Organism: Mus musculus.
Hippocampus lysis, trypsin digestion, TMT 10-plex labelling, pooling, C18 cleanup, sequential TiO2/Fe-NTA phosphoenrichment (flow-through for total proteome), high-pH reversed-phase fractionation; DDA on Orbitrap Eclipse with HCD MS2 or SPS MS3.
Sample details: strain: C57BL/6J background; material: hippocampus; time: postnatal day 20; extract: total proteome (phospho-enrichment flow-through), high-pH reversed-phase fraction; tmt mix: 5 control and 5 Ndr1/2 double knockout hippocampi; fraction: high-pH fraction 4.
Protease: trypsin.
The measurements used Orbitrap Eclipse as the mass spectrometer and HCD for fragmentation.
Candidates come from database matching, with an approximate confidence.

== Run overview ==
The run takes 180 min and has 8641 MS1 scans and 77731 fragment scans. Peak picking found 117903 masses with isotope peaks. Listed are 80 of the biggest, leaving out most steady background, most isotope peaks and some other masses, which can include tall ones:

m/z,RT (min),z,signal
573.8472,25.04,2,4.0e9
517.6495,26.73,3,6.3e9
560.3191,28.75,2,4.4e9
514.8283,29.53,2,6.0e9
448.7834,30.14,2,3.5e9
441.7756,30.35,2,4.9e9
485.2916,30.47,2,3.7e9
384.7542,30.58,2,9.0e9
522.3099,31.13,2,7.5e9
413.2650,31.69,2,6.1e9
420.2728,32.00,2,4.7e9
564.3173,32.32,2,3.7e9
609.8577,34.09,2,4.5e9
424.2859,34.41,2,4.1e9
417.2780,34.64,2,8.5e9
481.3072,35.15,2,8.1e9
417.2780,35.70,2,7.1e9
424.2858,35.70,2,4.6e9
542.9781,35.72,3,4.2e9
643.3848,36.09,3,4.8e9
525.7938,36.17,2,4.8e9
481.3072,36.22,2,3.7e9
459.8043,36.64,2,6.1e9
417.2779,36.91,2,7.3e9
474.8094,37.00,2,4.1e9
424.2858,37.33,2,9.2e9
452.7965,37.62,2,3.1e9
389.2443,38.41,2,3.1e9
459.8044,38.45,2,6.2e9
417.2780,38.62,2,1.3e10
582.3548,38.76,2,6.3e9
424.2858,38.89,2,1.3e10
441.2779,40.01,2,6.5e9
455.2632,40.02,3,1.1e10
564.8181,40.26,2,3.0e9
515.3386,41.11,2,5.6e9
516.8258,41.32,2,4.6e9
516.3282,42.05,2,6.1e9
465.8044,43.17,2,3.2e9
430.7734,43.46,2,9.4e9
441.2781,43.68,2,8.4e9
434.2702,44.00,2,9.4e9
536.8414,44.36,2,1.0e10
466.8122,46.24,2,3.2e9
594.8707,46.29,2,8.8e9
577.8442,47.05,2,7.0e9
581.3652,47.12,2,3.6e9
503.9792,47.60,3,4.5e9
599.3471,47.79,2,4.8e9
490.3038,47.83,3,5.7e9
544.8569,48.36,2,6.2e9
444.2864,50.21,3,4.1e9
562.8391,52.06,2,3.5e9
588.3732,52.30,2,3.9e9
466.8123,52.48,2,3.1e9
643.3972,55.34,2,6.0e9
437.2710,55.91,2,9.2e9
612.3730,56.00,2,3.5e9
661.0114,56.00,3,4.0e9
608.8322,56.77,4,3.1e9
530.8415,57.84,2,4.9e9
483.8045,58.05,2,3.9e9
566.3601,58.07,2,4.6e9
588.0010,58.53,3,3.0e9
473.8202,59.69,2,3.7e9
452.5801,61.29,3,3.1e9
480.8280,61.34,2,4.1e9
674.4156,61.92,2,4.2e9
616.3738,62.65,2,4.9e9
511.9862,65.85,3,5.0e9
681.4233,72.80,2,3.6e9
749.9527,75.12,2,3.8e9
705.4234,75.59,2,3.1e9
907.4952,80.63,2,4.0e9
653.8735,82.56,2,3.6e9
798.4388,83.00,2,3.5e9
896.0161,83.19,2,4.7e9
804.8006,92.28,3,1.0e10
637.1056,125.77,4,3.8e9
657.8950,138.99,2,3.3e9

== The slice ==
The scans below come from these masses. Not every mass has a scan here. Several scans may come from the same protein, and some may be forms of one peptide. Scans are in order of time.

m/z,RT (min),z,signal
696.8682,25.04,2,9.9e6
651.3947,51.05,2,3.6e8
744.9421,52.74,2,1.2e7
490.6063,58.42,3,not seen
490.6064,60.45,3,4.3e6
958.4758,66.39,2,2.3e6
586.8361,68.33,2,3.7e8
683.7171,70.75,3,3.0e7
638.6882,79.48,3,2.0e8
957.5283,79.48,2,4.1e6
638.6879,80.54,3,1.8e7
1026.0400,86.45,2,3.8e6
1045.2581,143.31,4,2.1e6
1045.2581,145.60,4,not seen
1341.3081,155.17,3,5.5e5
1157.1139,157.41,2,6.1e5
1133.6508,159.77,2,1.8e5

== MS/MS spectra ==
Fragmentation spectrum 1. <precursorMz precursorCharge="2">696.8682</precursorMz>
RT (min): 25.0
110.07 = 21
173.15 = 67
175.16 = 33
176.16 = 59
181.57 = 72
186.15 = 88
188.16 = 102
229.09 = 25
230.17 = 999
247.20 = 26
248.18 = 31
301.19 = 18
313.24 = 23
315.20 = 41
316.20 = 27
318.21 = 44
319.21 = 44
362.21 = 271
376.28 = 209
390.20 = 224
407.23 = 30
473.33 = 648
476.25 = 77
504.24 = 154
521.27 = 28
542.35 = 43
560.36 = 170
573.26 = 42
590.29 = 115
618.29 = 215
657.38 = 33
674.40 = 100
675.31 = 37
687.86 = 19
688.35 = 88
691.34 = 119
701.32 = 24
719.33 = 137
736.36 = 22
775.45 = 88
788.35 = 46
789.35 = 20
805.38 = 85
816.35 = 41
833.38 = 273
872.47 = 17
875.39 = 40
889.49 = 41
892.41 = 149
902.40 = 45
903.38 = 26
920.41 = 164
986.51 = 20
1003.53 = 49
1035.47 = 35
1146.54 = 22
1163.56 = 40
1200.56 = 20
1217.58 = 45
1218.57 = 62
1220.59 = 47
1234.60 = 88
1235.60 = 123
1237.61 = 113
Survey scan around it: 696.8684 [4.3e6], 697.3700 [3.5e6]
Fragment assignments:
mz,ion
230.17,intact tag
473.33,y2
833.38,b5
362.21,a1
390.20,b1
618.29,b3
376.28,y1
560.36,y3
920.41,b6
504.24,b2
892.41,a6
719.33,b4
691.34,a4
590.29,a3
674.40,y4
688.35,precursor-NH3++
775.45,y5
805.38,a5
476.25,a2
1003.53,y7
902.40,b6-H2O
542.35,y3-H2O
816.35,b5-NH3
889.49,y6
657.38,y4-NH3
903.38,b6-NH3
229.09,NN internal
701.32,b4-H2O
986.51,y7-NH3
687.86,precursor-H2O++
872.47,y6-NH3
Possible identities: {"(+229.16)-C(+57.02)NNTNSPK(+229.16)": "high"}

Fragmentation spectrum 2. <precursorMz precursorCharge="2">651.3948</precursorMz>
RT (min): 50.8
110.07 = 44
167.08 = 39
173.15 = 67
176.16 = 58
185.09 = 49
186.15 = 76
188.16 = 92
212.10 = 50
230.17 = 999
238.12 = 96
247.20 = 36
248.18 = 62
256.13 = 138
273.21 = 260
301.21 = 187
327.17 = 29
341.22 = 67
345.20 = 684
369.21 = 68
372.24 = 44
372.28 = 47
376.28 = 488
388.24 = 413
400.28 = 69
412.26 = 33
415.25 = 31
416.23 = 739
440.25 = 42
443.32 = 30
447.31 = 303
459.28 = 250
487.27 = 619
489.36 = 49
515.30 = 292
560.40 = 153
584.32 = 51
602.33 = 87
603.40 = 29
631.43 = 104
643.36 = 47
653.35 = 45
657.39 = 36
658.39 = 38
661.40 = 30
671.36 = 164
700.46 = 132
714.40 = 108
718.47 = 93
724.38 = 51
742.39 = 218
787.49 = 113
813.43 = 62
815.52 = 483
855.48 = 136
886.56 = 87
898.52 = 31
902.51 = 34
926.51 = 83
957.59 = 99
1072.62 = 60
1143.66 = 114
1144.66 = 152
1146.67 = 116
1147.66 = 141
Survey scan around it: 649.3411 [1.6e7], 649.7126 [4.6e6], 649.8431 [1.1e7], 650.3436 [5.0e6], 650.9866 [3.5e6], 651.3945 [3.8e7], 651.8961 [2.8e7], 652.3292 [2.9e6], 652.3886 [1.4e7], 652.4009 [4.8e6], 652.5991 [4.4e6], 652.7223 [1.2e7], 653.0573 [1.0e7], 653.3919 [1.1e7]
Fragment assignments:
mz,ion
230.17,intact tag
416.23,b2
345.20,b1
487.27,b3
376.28,y1
815.52,y6
388.24,a2
447.31,y2
459.28,a3
742.39,b6
671.36,b5
560.40,y3
256.13,APS internal
855.48,b7
700.46,y5-H2O
714.40,a6
631.43,y4
957.59,y8
238.12,APS-H2O internal
718.47,y5
886.56,y7
926.51,b8
369.21,PSAL internal
584.32,b4
724.38,b6-H2O
185.09,PS internal
643.36,a5
653.35,b5-H2O
440.25,PSALA internal
167.08,PS-H2O internal
898.52,a8
327.17,AAPS internal
Possible identities: {"(+229.16)-DAAPSALAK(+229.16)": "high"}

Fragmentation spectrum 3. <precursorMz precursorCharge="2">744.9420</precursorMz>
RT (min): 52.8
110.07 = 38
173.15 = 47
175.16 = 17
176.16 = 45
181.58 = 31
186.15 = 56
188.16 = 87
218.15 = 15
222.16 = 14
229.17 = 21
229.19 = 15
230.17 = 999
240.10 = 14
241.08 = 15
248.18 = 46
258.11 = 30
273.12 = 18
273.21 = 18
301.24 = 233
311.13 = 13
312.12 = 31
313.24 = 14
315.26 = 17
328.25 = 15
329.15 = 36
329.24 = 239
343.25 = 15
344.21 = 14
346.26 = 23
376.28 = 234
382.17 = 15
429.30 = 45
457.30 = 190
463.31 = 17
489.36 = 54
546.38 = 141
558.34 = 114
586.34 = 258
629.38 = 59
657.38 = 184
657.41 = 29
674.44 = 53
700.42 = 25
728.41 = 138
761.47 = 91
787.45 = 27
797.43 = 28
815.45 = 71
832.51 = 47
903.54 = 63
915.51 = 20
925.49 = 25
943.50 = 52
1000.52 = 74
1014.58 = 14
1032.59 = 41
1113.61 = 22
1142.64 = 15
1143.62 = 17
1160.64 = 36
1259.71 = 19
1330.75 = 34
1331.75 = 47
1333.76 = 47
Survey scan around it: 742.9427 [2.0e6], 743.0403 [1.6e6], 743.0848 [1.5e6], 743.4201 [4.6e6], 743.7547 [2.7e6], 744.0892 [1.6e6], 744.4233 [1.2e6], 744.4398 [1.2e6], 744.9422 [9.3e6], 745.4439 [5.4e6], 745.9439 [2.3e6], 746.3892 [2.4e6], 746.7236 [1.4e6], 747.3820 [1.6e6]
Fragment assignments:
mz,ion
230.17,intact tag
586.34,b3
329.24,b1
376.28,y1
301.24,a1
457.30,b2
657.38,b4
546.38,y3
728.41,b5
558.34,a3
761.47,y5
1000.52,b8
815.45,b6
903.54,y7
629.38,a4
489.36,y2
674.44,y4
943.50,b7
832.51,y6
429.30,a2
1032.59,y8
1160.64,y9
329.15,QEA internal
258.11,QE internal
657.41,y4-NH3
797.43,b6-H2O
787.45,a6
700.42,a5
925.49,b7-H2O
1113.61,b9
915.51,a7
273.12,SQG internal
1143.62,y9-NH3
1142.64,y9-H2O
240.10,QE-H2O internal
1014.58,y8-H2O
311.13,QEA-H2O internal
Possible identities: {"(+229.16)-VQEAASQGLK(+229.16)": "high"}

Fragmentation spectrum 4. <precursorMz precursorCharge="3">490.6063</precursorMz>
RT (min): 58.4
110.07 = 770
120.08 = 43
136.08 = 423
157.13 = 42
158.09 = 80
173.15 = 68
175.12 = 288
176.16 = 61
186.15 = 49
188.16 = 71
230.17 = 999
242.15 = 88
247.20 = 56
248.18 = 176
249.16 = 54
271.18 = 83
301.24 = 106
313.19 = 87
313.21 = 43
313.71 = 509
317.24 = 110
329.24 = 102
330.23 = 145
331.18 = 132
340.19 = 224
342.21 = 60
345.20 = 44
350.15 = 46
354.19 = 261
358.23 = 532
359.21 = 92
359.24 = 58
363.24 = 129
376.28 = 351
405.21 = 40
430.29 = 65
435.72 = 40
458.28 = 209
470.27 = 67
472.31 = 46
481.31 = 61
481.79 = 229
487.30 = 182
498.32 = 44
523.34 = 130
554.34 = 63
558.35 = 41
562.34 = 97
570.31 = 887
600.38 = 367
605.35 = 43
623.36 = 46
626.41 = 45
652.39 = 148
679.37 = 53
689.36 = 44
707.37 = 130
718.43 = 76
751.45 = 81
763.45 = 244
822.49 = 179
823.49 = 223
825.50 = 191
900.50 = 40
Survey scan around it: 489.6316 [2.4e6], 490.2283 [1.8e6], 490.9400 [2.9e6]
Fragment assignments:
mz,ion
230.17,intact tag
570.31,b3
110.07,immonium H
358.23,b1
136.08,immonium Y
600.38,y5
175.12,y1
354.19,b4++
763.45,y6
487.30,y4
330.23,a1
707.37,b4
242.15,LQ internal
313.19,LQA internal
271.18,y2-NH3
158.09,y1-NH3
470.27,y4-NH3
342.21,y3-NH3
359.24,y3
679.37,a4
350.15,PN(+0.98)H internal
689.36,b4-H2O
900.50,y7
405.21,YLQ internal
435.72,b5++
Possible identities: {"(+229.16)-QPN(+0.98)HYLQALR": "fairly high"}

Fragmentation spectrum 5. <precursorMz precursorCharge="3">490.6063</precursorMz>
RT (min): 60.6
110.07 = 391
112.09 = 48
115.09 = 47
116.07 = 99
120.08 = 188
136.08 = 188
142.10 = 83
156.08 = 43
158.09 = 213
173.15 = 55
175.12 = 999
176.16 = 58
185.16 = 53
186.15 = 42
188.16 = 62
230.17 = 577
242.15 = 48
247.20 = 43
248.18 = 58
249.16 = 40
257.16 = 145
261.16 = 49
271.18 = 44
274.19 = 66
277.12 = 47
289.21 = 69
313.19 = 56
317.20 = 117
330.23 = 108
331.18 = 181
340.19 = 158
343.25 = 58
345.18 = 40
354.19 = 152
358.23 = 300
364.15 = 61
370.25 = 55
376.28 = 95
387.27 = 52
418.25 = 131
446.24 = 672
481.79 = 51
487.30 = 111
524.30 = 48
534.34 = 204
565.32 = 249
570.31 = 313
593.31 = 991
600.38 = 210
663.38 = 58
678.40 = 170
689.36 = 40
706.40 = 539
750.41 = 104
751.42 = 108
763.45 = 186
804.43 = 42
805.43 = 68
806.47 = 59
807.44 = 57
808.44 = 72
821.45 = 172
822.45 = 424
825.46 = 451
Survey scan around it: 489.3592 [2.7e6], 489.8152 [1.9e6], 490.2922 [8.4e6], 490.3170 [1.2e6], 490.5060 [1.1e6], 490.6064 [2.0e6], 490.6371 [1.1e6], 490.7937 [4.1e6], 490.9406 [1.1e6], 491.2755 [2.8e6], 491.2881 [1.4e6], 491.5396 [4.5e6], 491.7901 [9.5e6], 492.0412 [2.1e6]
Same precursor as scan 4, but 2 min later. Shared peaks include that scan's b1, b3, b4++, y1, y4, y5 and y6.
Fragment assignments:
mz,ion
175.12,y1
230.17,intact tag
110.07,immonium H
570.31,b3
358.23,b1
158.09,y1-NH3
600.38,y5
136.08,immonium Y
763.45,y6
354.19,b4++
487.30,y4
330.23,a1
313.19,LQA internal
112.09,immonium R-NH3
271.18,y2-NH3
345.18,b4-H2O++
689.36,b4-H2O
Possible identities: {"(+229.16)-QPN(+0.98)HYLQALR": "fairly high"}

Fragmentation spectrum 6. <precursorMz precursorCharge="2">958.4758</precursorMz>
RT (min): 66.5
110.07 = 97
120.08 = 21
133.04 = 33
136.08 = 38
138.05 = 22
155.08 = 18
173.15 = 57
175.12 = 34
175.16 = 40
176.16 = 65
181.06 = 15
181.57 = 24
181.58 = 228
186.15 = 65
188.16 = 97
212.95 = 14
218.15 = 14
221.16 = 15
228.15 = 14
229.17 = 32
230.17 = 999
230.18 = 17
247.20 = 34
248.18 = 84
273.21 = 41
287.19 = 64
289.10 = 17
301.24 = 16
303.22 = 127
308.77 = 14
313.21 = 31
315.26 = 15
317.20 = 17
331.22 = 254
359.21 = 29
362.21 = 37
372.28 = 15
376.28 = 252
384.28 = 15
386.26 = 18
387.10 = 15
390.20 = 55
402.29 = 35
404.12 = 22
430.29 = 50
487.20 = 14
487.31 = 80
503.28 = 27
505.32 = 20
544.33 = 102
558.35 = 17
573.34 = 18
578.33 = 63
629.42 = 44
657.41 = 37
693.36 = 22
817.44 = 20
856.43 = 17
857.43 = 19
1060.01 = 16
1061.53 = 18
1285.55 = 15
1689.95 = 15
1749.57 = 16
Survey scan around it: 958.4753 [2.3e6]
Fragment assignments:
mz,ion
230.17,intact tag
331.22,b1
376.28,y1
303.22,a1
544.33,b4
487.31,b3
578.33,y3
430.29,b2
629.42,a5
136.08,immonium Y
657.41,b5
402.29,a2
133.04,immonium C(cam)
693.36,y4
404.12,C(+57.02)QD internal
817.44,b6
856.43,y5
Possible identities: {"(+229.16)-TVGGIC(+57.02)QDYDSDK(+229.16)": "high"}

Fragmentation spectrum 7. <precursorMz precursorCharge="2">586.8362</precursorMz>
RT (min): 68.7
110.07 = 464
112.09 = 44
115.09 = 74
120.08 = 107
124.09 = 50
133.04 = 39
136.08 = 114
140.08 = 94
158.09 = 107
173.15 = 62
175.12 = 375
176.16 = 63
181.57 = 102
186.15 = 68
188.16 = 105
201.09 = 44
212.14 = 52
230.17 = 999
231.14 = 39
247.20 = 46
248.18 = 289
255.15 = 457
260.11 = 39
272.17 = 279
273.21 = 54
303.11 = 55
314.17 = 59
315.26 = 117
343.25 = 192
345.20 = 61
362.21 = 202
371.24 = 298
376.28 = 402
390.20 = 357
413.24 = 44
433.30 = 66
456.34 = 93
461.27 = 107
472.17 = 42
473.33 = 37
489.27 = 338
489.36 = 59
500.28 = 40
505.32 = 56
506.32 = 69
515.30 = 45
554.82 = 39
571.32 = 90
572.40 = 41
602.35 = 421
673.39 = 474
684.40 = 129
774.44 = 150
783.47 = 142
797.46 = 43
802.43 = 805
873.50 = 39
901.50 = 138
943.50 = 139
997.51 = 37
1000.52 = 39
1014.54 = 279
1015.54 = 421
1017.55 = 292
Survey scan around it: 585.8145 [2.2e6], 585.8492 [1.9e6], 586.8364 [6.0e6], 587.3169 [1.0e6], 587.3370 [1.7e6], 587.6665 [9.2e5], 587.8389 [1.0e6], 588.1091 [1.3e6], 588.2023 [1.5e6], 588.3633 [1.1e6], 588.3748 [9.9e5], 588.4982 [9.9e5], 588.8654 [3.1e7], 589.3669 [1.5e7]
Fragment assignments:
mz,ion
230.17,intact tag
802.43,b5
673.39,b4
255.15,y2-NH3
602.35,b3
175.12,y1
390.20,b1
489.27,b2
371.24,y3
272.17,y2
362.21,a1
774.44,a5
783.47,y7
901.50,b6
684.40,y6
461.27,a2
158.09,y1-NH3
571.32,y5
314.17,LAE internal
112.09,immonium R-NH3
201.09,AE internal
413.24,VLAE internal
500.28,y4
873.50,a6
133.04,immonium C(cam)
Possible identities: {"(+229.16)-C(+57.02)VLAEVPR": "high"}

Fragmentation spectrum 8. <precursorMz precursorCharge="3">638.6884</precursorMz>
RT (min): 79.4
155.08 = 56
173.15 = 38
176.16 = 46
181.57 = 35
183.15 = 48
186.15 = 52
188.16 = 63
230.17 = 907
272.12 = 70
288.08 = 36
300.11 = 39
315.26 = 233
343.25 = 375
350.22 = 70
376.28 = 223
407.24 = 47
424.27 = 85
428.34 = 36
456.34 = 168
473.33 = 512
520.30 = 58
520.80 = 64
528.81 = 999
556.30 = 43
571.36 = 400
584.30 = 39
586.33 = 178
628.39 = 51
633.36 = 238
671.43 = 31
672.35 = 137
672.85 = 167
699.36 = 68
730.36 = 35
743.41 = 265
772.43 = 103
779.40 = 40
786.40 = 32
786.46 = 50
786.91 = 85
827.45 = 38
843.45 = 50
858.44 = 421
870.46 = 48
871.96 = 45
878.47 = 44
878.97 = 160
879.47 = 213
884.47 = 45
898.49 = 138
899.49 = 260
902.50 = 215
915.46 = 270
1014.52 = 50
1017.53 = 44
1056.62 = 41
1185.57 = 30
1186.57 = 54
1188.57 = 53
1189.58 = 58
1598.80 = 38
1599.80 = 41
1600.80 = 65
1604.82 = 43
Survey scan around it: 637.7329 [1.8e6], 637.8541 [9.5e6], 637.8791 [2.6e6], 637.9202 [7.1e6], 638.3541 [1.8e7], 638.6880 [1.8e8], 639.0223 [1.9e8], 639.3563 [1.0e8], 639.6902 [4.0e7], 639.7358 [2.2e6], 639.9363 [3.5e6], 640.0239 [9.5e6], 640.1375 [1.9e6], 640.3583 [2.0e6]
Fragment assignments:
mz,ion
528.81,y7++
230.17,intact tag
473.33,y2
858.44,b6
571.36,b3
343.25,b1
915.46,b7
743.41,b5
633.36,y3
315.26,a1
376.28,y1
586.33,y8++
456.34,b2
672.85,y10++ isotope
672.35,y10++
772.43,y4-NH3
424.27,GPLR internal
520.80,y7-NH3++ isotope
520.30,y7-NH3++
155.08,GP internal
628.39,b4
1056.62,y7
428.34,a2
288.08,DGD internal
786.40,y12++
Possible identities: {"(+229.16)-LLDGDDGPLRC(+57.02)PK(+229.16)": "high"}

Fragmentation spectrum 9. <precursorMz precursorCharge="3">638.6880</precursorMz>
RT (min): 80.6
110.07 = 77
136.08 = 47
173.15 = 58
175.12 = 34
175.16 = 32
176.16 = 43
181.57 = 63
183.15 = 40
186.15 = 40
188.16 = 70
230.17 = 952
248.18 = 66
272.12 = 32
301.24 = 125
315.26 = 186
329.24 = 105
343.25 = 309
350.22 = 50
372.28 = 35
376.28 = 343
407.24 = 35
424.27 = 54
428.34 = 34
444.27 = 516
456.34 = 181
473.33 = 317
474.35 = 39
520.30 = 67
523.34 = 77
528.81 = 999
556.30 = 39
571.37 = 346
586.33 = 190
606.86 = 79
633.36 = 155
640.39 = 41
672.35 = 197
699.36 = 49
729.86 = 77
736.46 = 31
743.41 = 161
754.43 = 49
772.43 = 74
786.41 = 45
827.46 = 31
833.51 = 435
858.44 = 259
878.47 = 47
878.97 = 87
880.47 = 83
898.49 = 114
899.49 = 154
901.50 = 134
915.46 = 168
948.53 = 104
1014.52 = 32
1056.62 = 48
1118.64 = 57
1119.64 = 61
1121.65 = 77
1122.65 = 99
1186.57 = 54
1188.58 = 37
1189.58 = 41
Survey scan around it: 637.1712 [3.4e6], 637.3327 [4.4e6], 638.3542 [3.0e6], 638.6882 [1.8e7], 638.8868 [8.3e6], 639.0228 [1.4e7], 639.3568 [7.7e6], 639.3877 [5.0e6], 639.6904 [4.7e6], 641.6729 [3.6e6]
Same precursor as scan 8. The peaks in common include that scan's y1, y2, y3, y7, y7++, y8++, y10++ and y12++.
Fragment assignments:
mz,ion
528.81,y7++
230.17,intact tag
571.37,b3
376.28,y1
473.33,y2
343.25,b1
858.44,b6
672.35,y10++
586.33,y8++
315.26,a1
456.34,b2
915.46,b7
743.41,b5
633.36,y3
729.86,y11++
772.43,y4-NH3
520.30,y7-NH3++
424.27,GPLR internal
1056.62,y7
786.41,y12++
428.34,a2
Possible identities: {"(+229.16)-LLDGDDGPLRC(+57.02)PK(+229.16)": "high"}
Probably mixed in: (+229.16)-VDPVNFK(+229.16), charge 2, m/z 638.89; its peaks: b2 444.27, y2 523.34, b4 640.39, y4 736.46, b5 754.43, y5 833.51, b6 901.50, y6 948.53

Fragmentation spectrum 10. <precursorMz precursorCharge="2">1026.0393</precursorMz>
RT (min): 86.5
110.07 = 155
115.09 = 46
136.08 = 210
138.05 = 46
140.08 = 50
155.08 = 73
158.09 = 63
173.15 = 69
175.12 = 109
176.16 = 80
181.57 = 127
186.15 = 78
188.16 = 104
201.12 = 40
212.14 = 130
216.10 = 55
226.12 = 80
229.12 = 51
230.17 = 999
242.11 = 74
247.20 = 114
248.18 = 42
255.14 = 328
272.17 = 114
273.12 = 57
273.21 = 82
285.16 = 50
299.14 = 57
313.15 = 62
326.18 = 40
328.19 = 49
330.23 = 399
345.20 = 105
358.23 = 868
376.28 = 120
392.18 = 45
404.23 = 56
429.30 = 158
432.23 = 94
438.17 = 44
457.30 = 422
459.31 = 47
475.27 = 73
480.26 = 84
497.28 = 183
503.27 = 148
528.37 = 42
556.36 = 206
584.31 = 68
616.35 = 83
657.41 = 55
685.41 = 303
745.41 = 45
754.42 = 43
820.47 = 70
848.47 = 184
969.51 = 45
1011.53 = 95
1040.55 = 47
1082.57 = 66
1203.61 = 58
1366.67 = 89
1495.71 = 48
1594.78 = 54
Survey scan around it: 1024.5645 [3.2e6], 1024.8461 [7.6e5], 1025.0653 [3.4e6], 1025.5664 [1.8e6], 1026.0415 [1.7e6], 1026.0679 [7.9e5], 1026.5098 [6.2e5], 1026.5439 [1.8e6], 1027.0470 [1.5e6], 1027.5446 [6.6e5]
Fragment assignments:
mz,ion
230.17,intact tag
358.23,b1
457.30,b2
330.23,a1
255.14,y2-NH3
685.41,b4
136.08,immonium Y
556.36,b3
848.47,b5
497.28,y5
429.30,a2
272.17,y2
175.12,y1
1011.53,b6
1366.67,y13
480.26,y5-NH3
226.12,PGA internal
242.11,SPG internal
155.08,PG internal
820.47,a5
584.31,y6
1082.57,b7
158.09,y1-NH3
313.15,SPGA internal
1203.61,y12
273.12,SQG internal
657.41,a4
216.10,SQ internal
1594.78,y15
229.12,VE internal
328.19,VVE internal
1495.71,y14
1040.55,y11
969.51,y10
392.18,VEY internal
754.42,y8
528.37,a3
326.18,y3-NH3
201.12,IS internal
Possible identities: {"(+229.16)-QVVEYYASQGISPGAPR": "high"}

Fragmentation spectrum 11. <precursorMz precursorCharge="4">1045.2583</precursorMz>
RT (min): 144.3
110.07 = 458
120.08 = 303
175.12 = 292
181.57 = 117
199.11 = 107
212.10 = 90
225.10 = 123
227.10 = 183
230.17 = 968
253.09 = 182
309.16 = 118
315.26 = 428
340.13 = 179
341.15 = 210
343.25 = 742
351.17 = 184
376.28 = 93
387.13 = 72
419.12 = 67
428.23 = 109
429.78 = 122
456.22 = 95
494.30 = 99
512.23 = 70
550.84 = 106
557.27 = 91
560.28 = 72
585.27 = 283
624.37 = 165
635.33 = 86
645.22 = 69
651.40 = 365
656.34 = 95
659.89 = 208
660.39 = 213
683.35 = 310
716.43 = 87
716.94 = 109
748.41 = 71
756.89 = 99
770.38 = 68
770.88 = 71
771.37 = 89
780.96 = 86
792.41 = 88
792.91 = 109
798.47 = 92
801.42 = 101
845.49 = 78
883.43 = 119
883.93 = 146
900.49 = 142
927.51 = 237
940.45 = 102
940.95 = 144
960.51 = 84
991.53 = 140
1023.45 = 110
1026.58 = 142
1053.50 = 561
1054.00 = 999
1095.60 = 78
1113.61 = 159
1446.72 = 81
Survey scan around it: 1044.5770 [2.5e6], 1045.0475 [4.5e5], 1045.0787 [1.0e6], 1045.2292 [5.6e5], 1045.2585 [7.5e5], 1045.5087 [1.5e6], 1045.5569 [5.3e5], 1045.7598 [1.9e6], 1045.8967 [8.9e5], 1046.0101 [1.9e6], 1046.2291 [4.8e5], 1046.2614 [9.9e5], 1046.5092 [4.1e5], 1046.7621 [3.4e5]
Fragment assignments:
mz,ion
1054.00,y18++ isotope
230.17,intact tag
343.25,b1
1053.50,y18++
110.07,immonium H
315.26,a1
651.40,b4
683.35,b10++
120.08,immonium F
175.12,y1
585.27,PPNFE internal
927.51,b6
341.15,PEN internal
227.10,PE internal
253.09,HD internal
340.13,SHD internal
1113.61,b8
883.93,y15++ isotope
940.95,y16++ isotope
1026.58,b7
991.53,y9-NH3
225.10,SH internal
883.43,y15++
309.16,PPN internal
792.91,b12++ isotope
199.11,PE-CO internal
940.45,y16++
756.89,b11++
456.22,PPNF internal
798.47,b5
212.10,PN internal
792.41,b12++
635.33,y5-NH3
1095.60,b8-H2O
387.13,PEC(+57.02) internal
748.41,y6-NH3
770.88,y13++ isotope
645.22,PEC(+57.02)EE internal
770.38,y13++
419.12,EC(+57.02)E internal
Possible identities: {"(+229.16)-IPPNFEVSHDFAINFDPENPEC(+57.02)EEISGVIASYRR": "fairly high"}

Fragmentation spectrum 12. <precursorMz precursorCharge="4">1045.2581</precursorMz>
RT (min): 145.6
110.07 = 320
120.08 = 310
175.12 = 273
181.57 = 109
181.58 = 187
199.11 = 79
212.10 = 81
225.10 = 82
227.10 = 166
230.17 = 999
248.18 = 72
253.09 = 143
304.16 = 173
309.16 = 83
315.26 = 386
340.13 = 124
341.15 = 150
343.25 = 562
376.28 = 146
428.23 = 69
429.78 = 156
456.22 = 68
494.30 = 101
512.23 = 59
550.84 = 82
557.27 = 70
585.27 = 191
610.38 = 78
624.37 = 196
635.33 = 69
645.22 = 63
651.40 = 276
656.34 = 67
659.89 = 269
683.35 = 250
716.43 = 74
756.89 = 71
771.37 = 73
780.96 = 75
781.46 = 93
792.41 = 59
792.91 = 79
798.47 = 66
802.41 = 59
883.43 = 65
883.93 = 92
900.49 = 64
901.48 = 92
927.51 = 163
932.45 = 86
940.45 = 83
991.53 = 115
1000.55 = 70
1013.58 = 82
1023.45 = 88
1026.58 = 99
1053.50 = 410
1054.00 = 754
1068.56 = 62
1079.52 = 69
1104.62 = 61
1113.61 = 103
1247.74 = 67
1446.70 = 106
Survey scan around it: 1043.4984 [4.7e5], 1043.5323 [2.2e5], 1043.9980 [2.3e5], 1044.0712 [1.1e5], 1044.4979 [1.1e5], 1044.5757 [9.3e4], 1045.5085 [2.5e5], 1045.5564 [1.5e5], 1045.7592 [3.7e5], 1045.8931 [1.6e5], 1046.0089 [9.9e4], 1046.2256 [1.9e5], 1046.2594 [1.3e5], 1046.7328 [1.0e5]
Same precursor as scan 11. The peaks in common include that scan's b8, b10++, b11++, b12++, y1, y15++, y16++ and y18++.
Fragment assignments:
mz,ion
230.17,intact tag
1054.00,y18++ isotope
343.25,b1
1053.50,y18++
315.26,a1
110.07,immonium H
120.08,immonium F
651.40,b4
175.12,y1
683.35,b10++
585.27,PPNFE internal
927.51,b6
341.15,PEN internal
340.13,SHD internal
991.53,y9-NH3
1113.61,b8
1026.58,b7
883.93,y15++ isotope
309.16,PPN internal
940.45,y16++
792.91,b12++ isotope
756.89,b11++
635.33,y5-NH3
456.22,PPNF internal
798.47,b5
883.43,y15++
645.22,PEC(+57.02)EE internal
1104.62,y10-NH3
792.41,b12++
Possible identities: {"(+229.16)-IPPNFEVSHDFAINFDPENPEC(+57.02)EEISGVIASYRR": "fairly high"}

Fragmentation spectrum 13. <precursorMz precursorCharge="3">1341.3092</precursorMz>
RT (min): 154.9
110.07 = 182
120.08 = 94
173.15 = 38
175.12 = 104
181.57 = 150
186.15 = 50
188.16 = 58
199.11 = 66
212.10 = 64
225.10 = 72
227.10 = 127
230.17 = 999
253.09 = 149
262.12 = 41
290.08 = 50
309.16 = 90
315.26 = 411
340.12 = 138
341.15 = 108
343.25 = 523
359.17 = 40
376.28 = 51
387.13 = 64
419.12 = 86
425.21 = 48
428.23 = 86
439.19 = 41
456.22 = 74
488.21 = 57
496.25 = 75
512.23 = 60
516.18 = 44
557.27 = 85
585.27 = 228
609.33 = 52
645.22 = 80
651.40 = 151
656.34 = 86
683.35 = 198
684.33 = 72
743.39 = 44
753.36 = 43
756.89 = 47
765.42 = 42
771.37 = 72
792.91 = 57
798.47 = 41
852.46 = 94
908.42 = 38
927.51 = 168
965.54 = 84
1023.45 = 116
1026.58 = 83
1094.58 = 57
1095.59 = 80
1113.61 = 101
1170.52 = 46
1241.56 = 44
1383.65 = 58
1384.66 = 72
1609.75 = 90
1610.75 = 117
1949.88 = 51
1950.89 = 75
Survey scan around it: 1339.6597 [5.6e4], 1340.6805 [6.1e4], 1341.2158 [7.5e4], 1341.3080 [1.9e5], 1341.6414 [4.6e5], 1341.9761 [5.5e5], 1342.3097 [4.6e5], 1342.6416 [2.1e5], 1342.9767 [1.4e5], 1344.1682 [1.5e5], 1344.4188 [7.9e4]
Relative to scan 12, the neutral mass is about 156.10 Da lighter. Recurring here: that scan's b4, b5, b6, b7, b8, b10++, b11++ and y1.
Fragment assignments:
mz,ion
230.17,intact tag
343.25,b1
315.26,a1
585.27,PPNFE internal
683.35,b10++
110.07,immonium H
927.51,b6
651.40,b4
253.09,HD internal
340.12,SHD internal
227.10,PE internal
1610.75,y14 isotope
341.15,PEN internal
175.12,y1
1113.61,b8
852.46,y8
120.08,immonium F
309.16,PPN internal
1609.75,y14
419.12,EC(+57.02)E internal
965.54,y9
1026.58,b7
645.22,PEC(+57.02)EE internal
1095.59,b8-H2O
496.25,y4
1950.89,y17 isotope
456.22,PPNF internal
684.33,PPNFEV internal
225.10,SH internal
1384.66,y12 isotope
199.11,PE-CO internal
212.10,PN internal
387.13,PEC(+57.02) internal
1383.65,y12
1094.58,y10
488.21,PNFE internal
609.33,y5
1949.88,y17
290.08,EC(+57.02) internal
425.21,y3
756.89,b11++
516.18,PEC(+57.02)E internal
765.42,y7
262.12,NF internal
798.47,b5
439.19,VSHD internal
359.17,PNF internal
Possible identities: {"(+229.16)-IPPNFEVSHDFAINFDPENPEC(+57.02)EEISGVIASYR": "high"}

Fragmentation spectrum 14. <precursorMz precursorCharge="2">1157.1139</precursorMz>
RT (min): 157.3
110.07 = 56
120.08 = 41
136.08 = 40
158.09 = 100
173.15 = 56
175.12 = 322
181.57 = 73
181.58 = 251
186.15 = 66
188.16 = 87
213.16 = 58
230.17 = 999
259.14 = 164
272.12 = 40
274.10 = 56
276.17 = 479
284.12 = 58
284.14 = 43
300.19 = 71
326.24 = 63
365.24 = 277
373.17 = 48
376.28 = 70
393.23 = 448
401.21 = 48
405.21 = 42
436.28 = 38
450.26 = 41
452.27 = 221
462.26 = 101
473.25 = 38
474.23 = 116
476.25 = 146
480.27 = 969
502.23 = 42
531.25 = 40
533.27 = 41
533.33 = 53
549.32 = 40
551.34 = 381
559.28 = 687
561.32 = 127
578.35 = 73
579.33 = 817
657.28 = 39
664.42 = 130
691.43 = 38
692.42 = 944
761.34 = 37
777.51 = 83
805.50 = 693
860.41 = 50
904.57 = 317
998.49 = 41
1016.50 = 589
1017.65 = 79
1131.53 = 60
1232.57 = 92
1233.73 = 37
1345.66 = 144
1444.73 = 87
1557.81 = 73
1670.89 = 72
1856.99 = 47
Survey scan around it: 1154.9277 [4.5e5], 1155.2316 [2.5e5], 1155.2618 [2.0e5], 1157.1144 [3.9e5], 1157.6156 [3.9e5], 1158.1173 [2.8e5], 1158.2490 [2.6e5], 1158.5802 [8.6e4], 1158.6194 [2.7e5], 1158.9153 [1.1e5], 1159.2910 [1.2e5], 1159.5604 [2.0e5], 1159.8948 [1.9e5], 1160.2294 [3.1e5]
Fragment assignments:
mz,ion
230.17,intact tag
480.27,b2
692.42,b4
579.33,b3
805.50,b5
559.28,y5-CH4SO
1016.50,y10-CH4SO
276.17,y2
393.23,b1
551.34,a3
175.12,y1
904.57,b6
365.24,a1
452.27,a2
259.14,y2-NH3
476.25,y4
1345.66,y13-CH4SO
664.42,a4
561.32,b3-H2O
462.26,b2-H2O
158.09,y1-NH3
1232.57,y12-CH4SO
1444.73,y14-CH4SO
777.51,a5
1017.65,b7
1557.81,y15-CH4SO
1670.89,y16-CH4SO
300.19,SVL internal
326.24,VLL internal
1131.53,y11-CH4SO
213.16,VL internal
274.10,TDG internal
860.41,y8-CH4SO
373.17,TDGV internal
1856.99,y18-CH4SO
405.21,y3
136.08,immonium Y
272.12,DGV internal
761.34,y7-CH4SO
1233.73,b9
Possible identities: {"(+229.16)-YSVLLVLTDGVVSDM(+15.99)AETR": "high"}

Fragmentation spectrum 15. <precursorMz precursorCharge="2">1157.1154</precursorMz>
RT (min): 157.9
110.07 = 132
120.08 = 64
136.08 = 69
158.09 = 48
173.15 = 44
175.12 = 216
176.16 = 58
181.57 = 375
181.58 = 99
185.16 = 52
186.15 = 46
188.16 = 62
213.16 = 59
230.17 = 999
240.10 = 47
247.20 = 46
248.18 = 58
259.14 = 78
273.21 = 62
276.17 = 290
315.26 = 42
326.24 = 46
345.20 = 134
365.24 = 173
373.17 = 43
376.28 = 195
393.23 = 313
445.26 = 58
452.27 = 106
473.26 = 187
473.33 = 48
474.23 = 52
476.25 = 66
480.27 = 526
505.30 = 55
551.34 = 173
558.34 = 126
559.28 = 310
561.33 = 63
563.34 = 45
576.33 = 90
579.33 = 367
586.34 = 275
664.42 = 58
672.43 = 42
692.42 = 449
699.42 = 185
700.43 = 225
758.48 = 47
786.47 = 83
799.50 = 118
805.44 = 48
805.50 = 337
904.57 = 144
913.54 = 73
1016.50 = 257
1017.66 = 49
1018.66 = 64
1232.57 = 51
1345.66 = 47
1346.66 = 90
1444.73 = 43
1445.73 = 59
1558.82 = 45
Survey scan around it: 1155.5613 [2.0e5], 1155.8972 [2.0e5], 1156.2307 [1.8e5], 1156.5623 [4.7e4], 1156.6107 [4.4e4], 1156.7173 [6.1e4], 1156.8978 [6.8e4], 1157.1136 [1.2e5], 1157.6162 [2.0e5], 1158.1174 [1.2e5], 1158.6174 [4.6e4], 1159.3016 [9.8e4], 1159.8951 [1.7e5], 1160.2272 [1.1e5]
Same precursor as scan 14. Recurring here: that scan's b3, b4, b5, b6, b7, y1, y2 and y4.
Fragment assignments:
mz,ion
230.17,intact tag
480.27,b2
692.42,b4
579.33,b3
805.50,b5
393.23,b1
559.28,y5-CH4SO
276.17,y2
1016.50,y10-CH4SO
175.12,y1
365.24,a1
551.34,a3
904.57,b6
452.27,a2
259.14,y2-NH3
136.08,immonium Y
476.25,y4
561.33,b3-H2O
1445.73,y14-CH4SO isotope
664.42,a4
1232.57,y12-CH4SO
1017.66,b7
158.09,y1-NH3
1345.66,y13-CH4SO
326.24,VLL internal
373.17,TDGV internal
1444.73,y14-CH4SO
Possible identities: {"(+229.16)-YSVLLVLTDGVVSDM(+15.99)AETR": "high"}

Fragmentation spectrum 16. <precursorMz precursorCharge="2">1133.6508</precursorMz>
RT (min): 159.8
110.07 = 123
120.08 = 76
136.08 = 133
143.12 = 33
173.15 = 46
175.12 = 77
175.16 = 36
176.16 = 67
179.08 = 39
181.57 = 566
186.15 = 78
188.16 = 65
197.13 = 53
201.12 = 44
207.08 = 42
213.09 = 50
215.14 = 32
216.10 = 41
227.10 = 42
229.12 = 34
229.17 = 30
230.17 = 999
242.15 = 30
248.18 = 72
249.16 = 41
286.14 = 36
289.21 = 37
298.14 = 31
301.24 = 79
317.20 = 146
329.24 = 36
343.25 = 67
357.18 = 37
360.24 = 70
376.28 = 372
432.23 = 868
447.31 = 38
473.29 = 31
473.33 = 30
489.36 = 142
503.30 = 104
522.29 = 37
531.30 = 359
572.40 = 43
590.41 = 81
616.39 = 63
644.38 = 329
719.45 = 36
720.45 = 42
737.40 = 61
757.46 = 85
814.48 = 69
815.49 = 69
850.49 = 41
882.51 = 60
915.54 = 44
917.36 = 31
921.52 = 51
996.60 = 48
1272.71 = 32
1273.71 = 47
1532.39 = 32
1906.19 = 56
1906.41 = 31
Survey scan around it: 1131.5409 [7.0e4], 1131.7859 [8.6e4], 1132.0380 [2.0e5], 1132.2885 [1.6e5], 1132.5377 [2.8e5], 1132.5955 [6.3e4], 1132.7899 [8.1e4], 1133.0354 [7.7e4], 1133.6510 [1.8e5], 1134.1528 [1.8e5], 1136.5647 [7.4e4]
Fragment assignments:
mz,ion
230.17,intact tag
432.23,b2
376.28,y1
531.30,b3
644.38,b4
317.20,b1
489.36,y2
136.08,immonium Y
503.30,a3
757.46,b5
590.41,y3
815.49,b6 isotope
814.48,b6
616.39,a4
882.51,y5
197.13,TL-H2O internal
915.54,b7
201.12,LD-CO internal
572.40,y3-H2O
357.18,AGLD internal
289.21,a1
286.14,GLD internal
719.45,y4
229.12,LD internal
215.14,TL internal
242.15,AGL internal
Possible identities: {"(+229.16)-SDVLLGTAGLDIYETLK(+229.16)": "high"}

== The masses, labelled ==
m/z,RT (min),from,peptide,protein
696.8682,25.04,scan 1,(+229.16)-C(+57.02)NNTNSPK(+229.16),Itch
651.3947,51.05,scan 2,(+229.16)-DAAPSALAK(+229.16),Cpne6
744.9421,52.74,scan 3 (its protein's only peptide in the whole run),(+229.16)-VQEAASQGLK(+229.16),Rftn1 (rests on one peptide)
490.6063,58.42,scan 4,(+229.16)-QPN(+0.98)HYLQALR,Cpne6
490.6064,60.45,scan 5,(+229.16)-QPN(+0.98)HYLQALR,Cpne6
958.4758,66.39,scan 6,(+229.16)-TVGGIC(+57.02)QDYDSDK(+229.16),Cpne6
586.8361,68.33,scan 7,(+229.16)-C(+57.02)VLAEVPR,Cpne6
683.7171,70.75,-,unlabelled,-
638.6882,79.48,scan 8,(+229.16)-LLDGDDGPLRC(+57.02)PK(+229.16),Cpne6
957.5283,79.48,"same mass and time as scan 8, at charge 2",(+229.16)-LLDGDDGPLRC(+57.02)PK(+229.16),Cpne6
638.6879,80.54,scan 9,(+229.16)-LLDGDDGPLRC(+57.02)PK(+229.16),Cpne6
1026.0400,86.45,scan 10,(+229.16)-QVVEYYASQGISPGAPR,Cpne6
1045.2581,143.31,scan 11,(+229.16)-IPPNFEVSHDFAINFDPENPEC(+57.02)EEISGVIASYRR,Cpne6
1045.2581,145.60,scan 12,(+229.16)-IPPNFEVSHDFAINFDPENPEC(+57.02)EEISGVIASYRR,Cpne6
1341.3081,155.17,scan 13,(+229.16)-IPPNFEVSHDFAINFDPENPEC(+57.02)EEISGVIASYR,Cpne6
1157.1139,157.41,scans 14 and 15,(+229.16)-YSVLLVLTDGVVSDM(+15.99)AETR,Cpne6
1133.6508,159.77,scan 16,(+229.16)-SDVLLGTAGLDIYETLK(+229.16),Itch

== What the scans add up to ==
- Scans 1 and 16: 2 peptides of E3 ubiquitin-protein ligase Itchy (Itch, Q8C863). These scans cover residues 57-64 and 91-107 of its 864 residues.
- Scans 2, 4, 5, 6, 7, 8, 9, 10, 11, 12, 13, 14 and 15: 9 peptides of Copine-6 (Cpne6, Q9Z140). These scans cover residues 333-355, 366-399, 435-453, 481-493 and 512-545 of its 557 residues.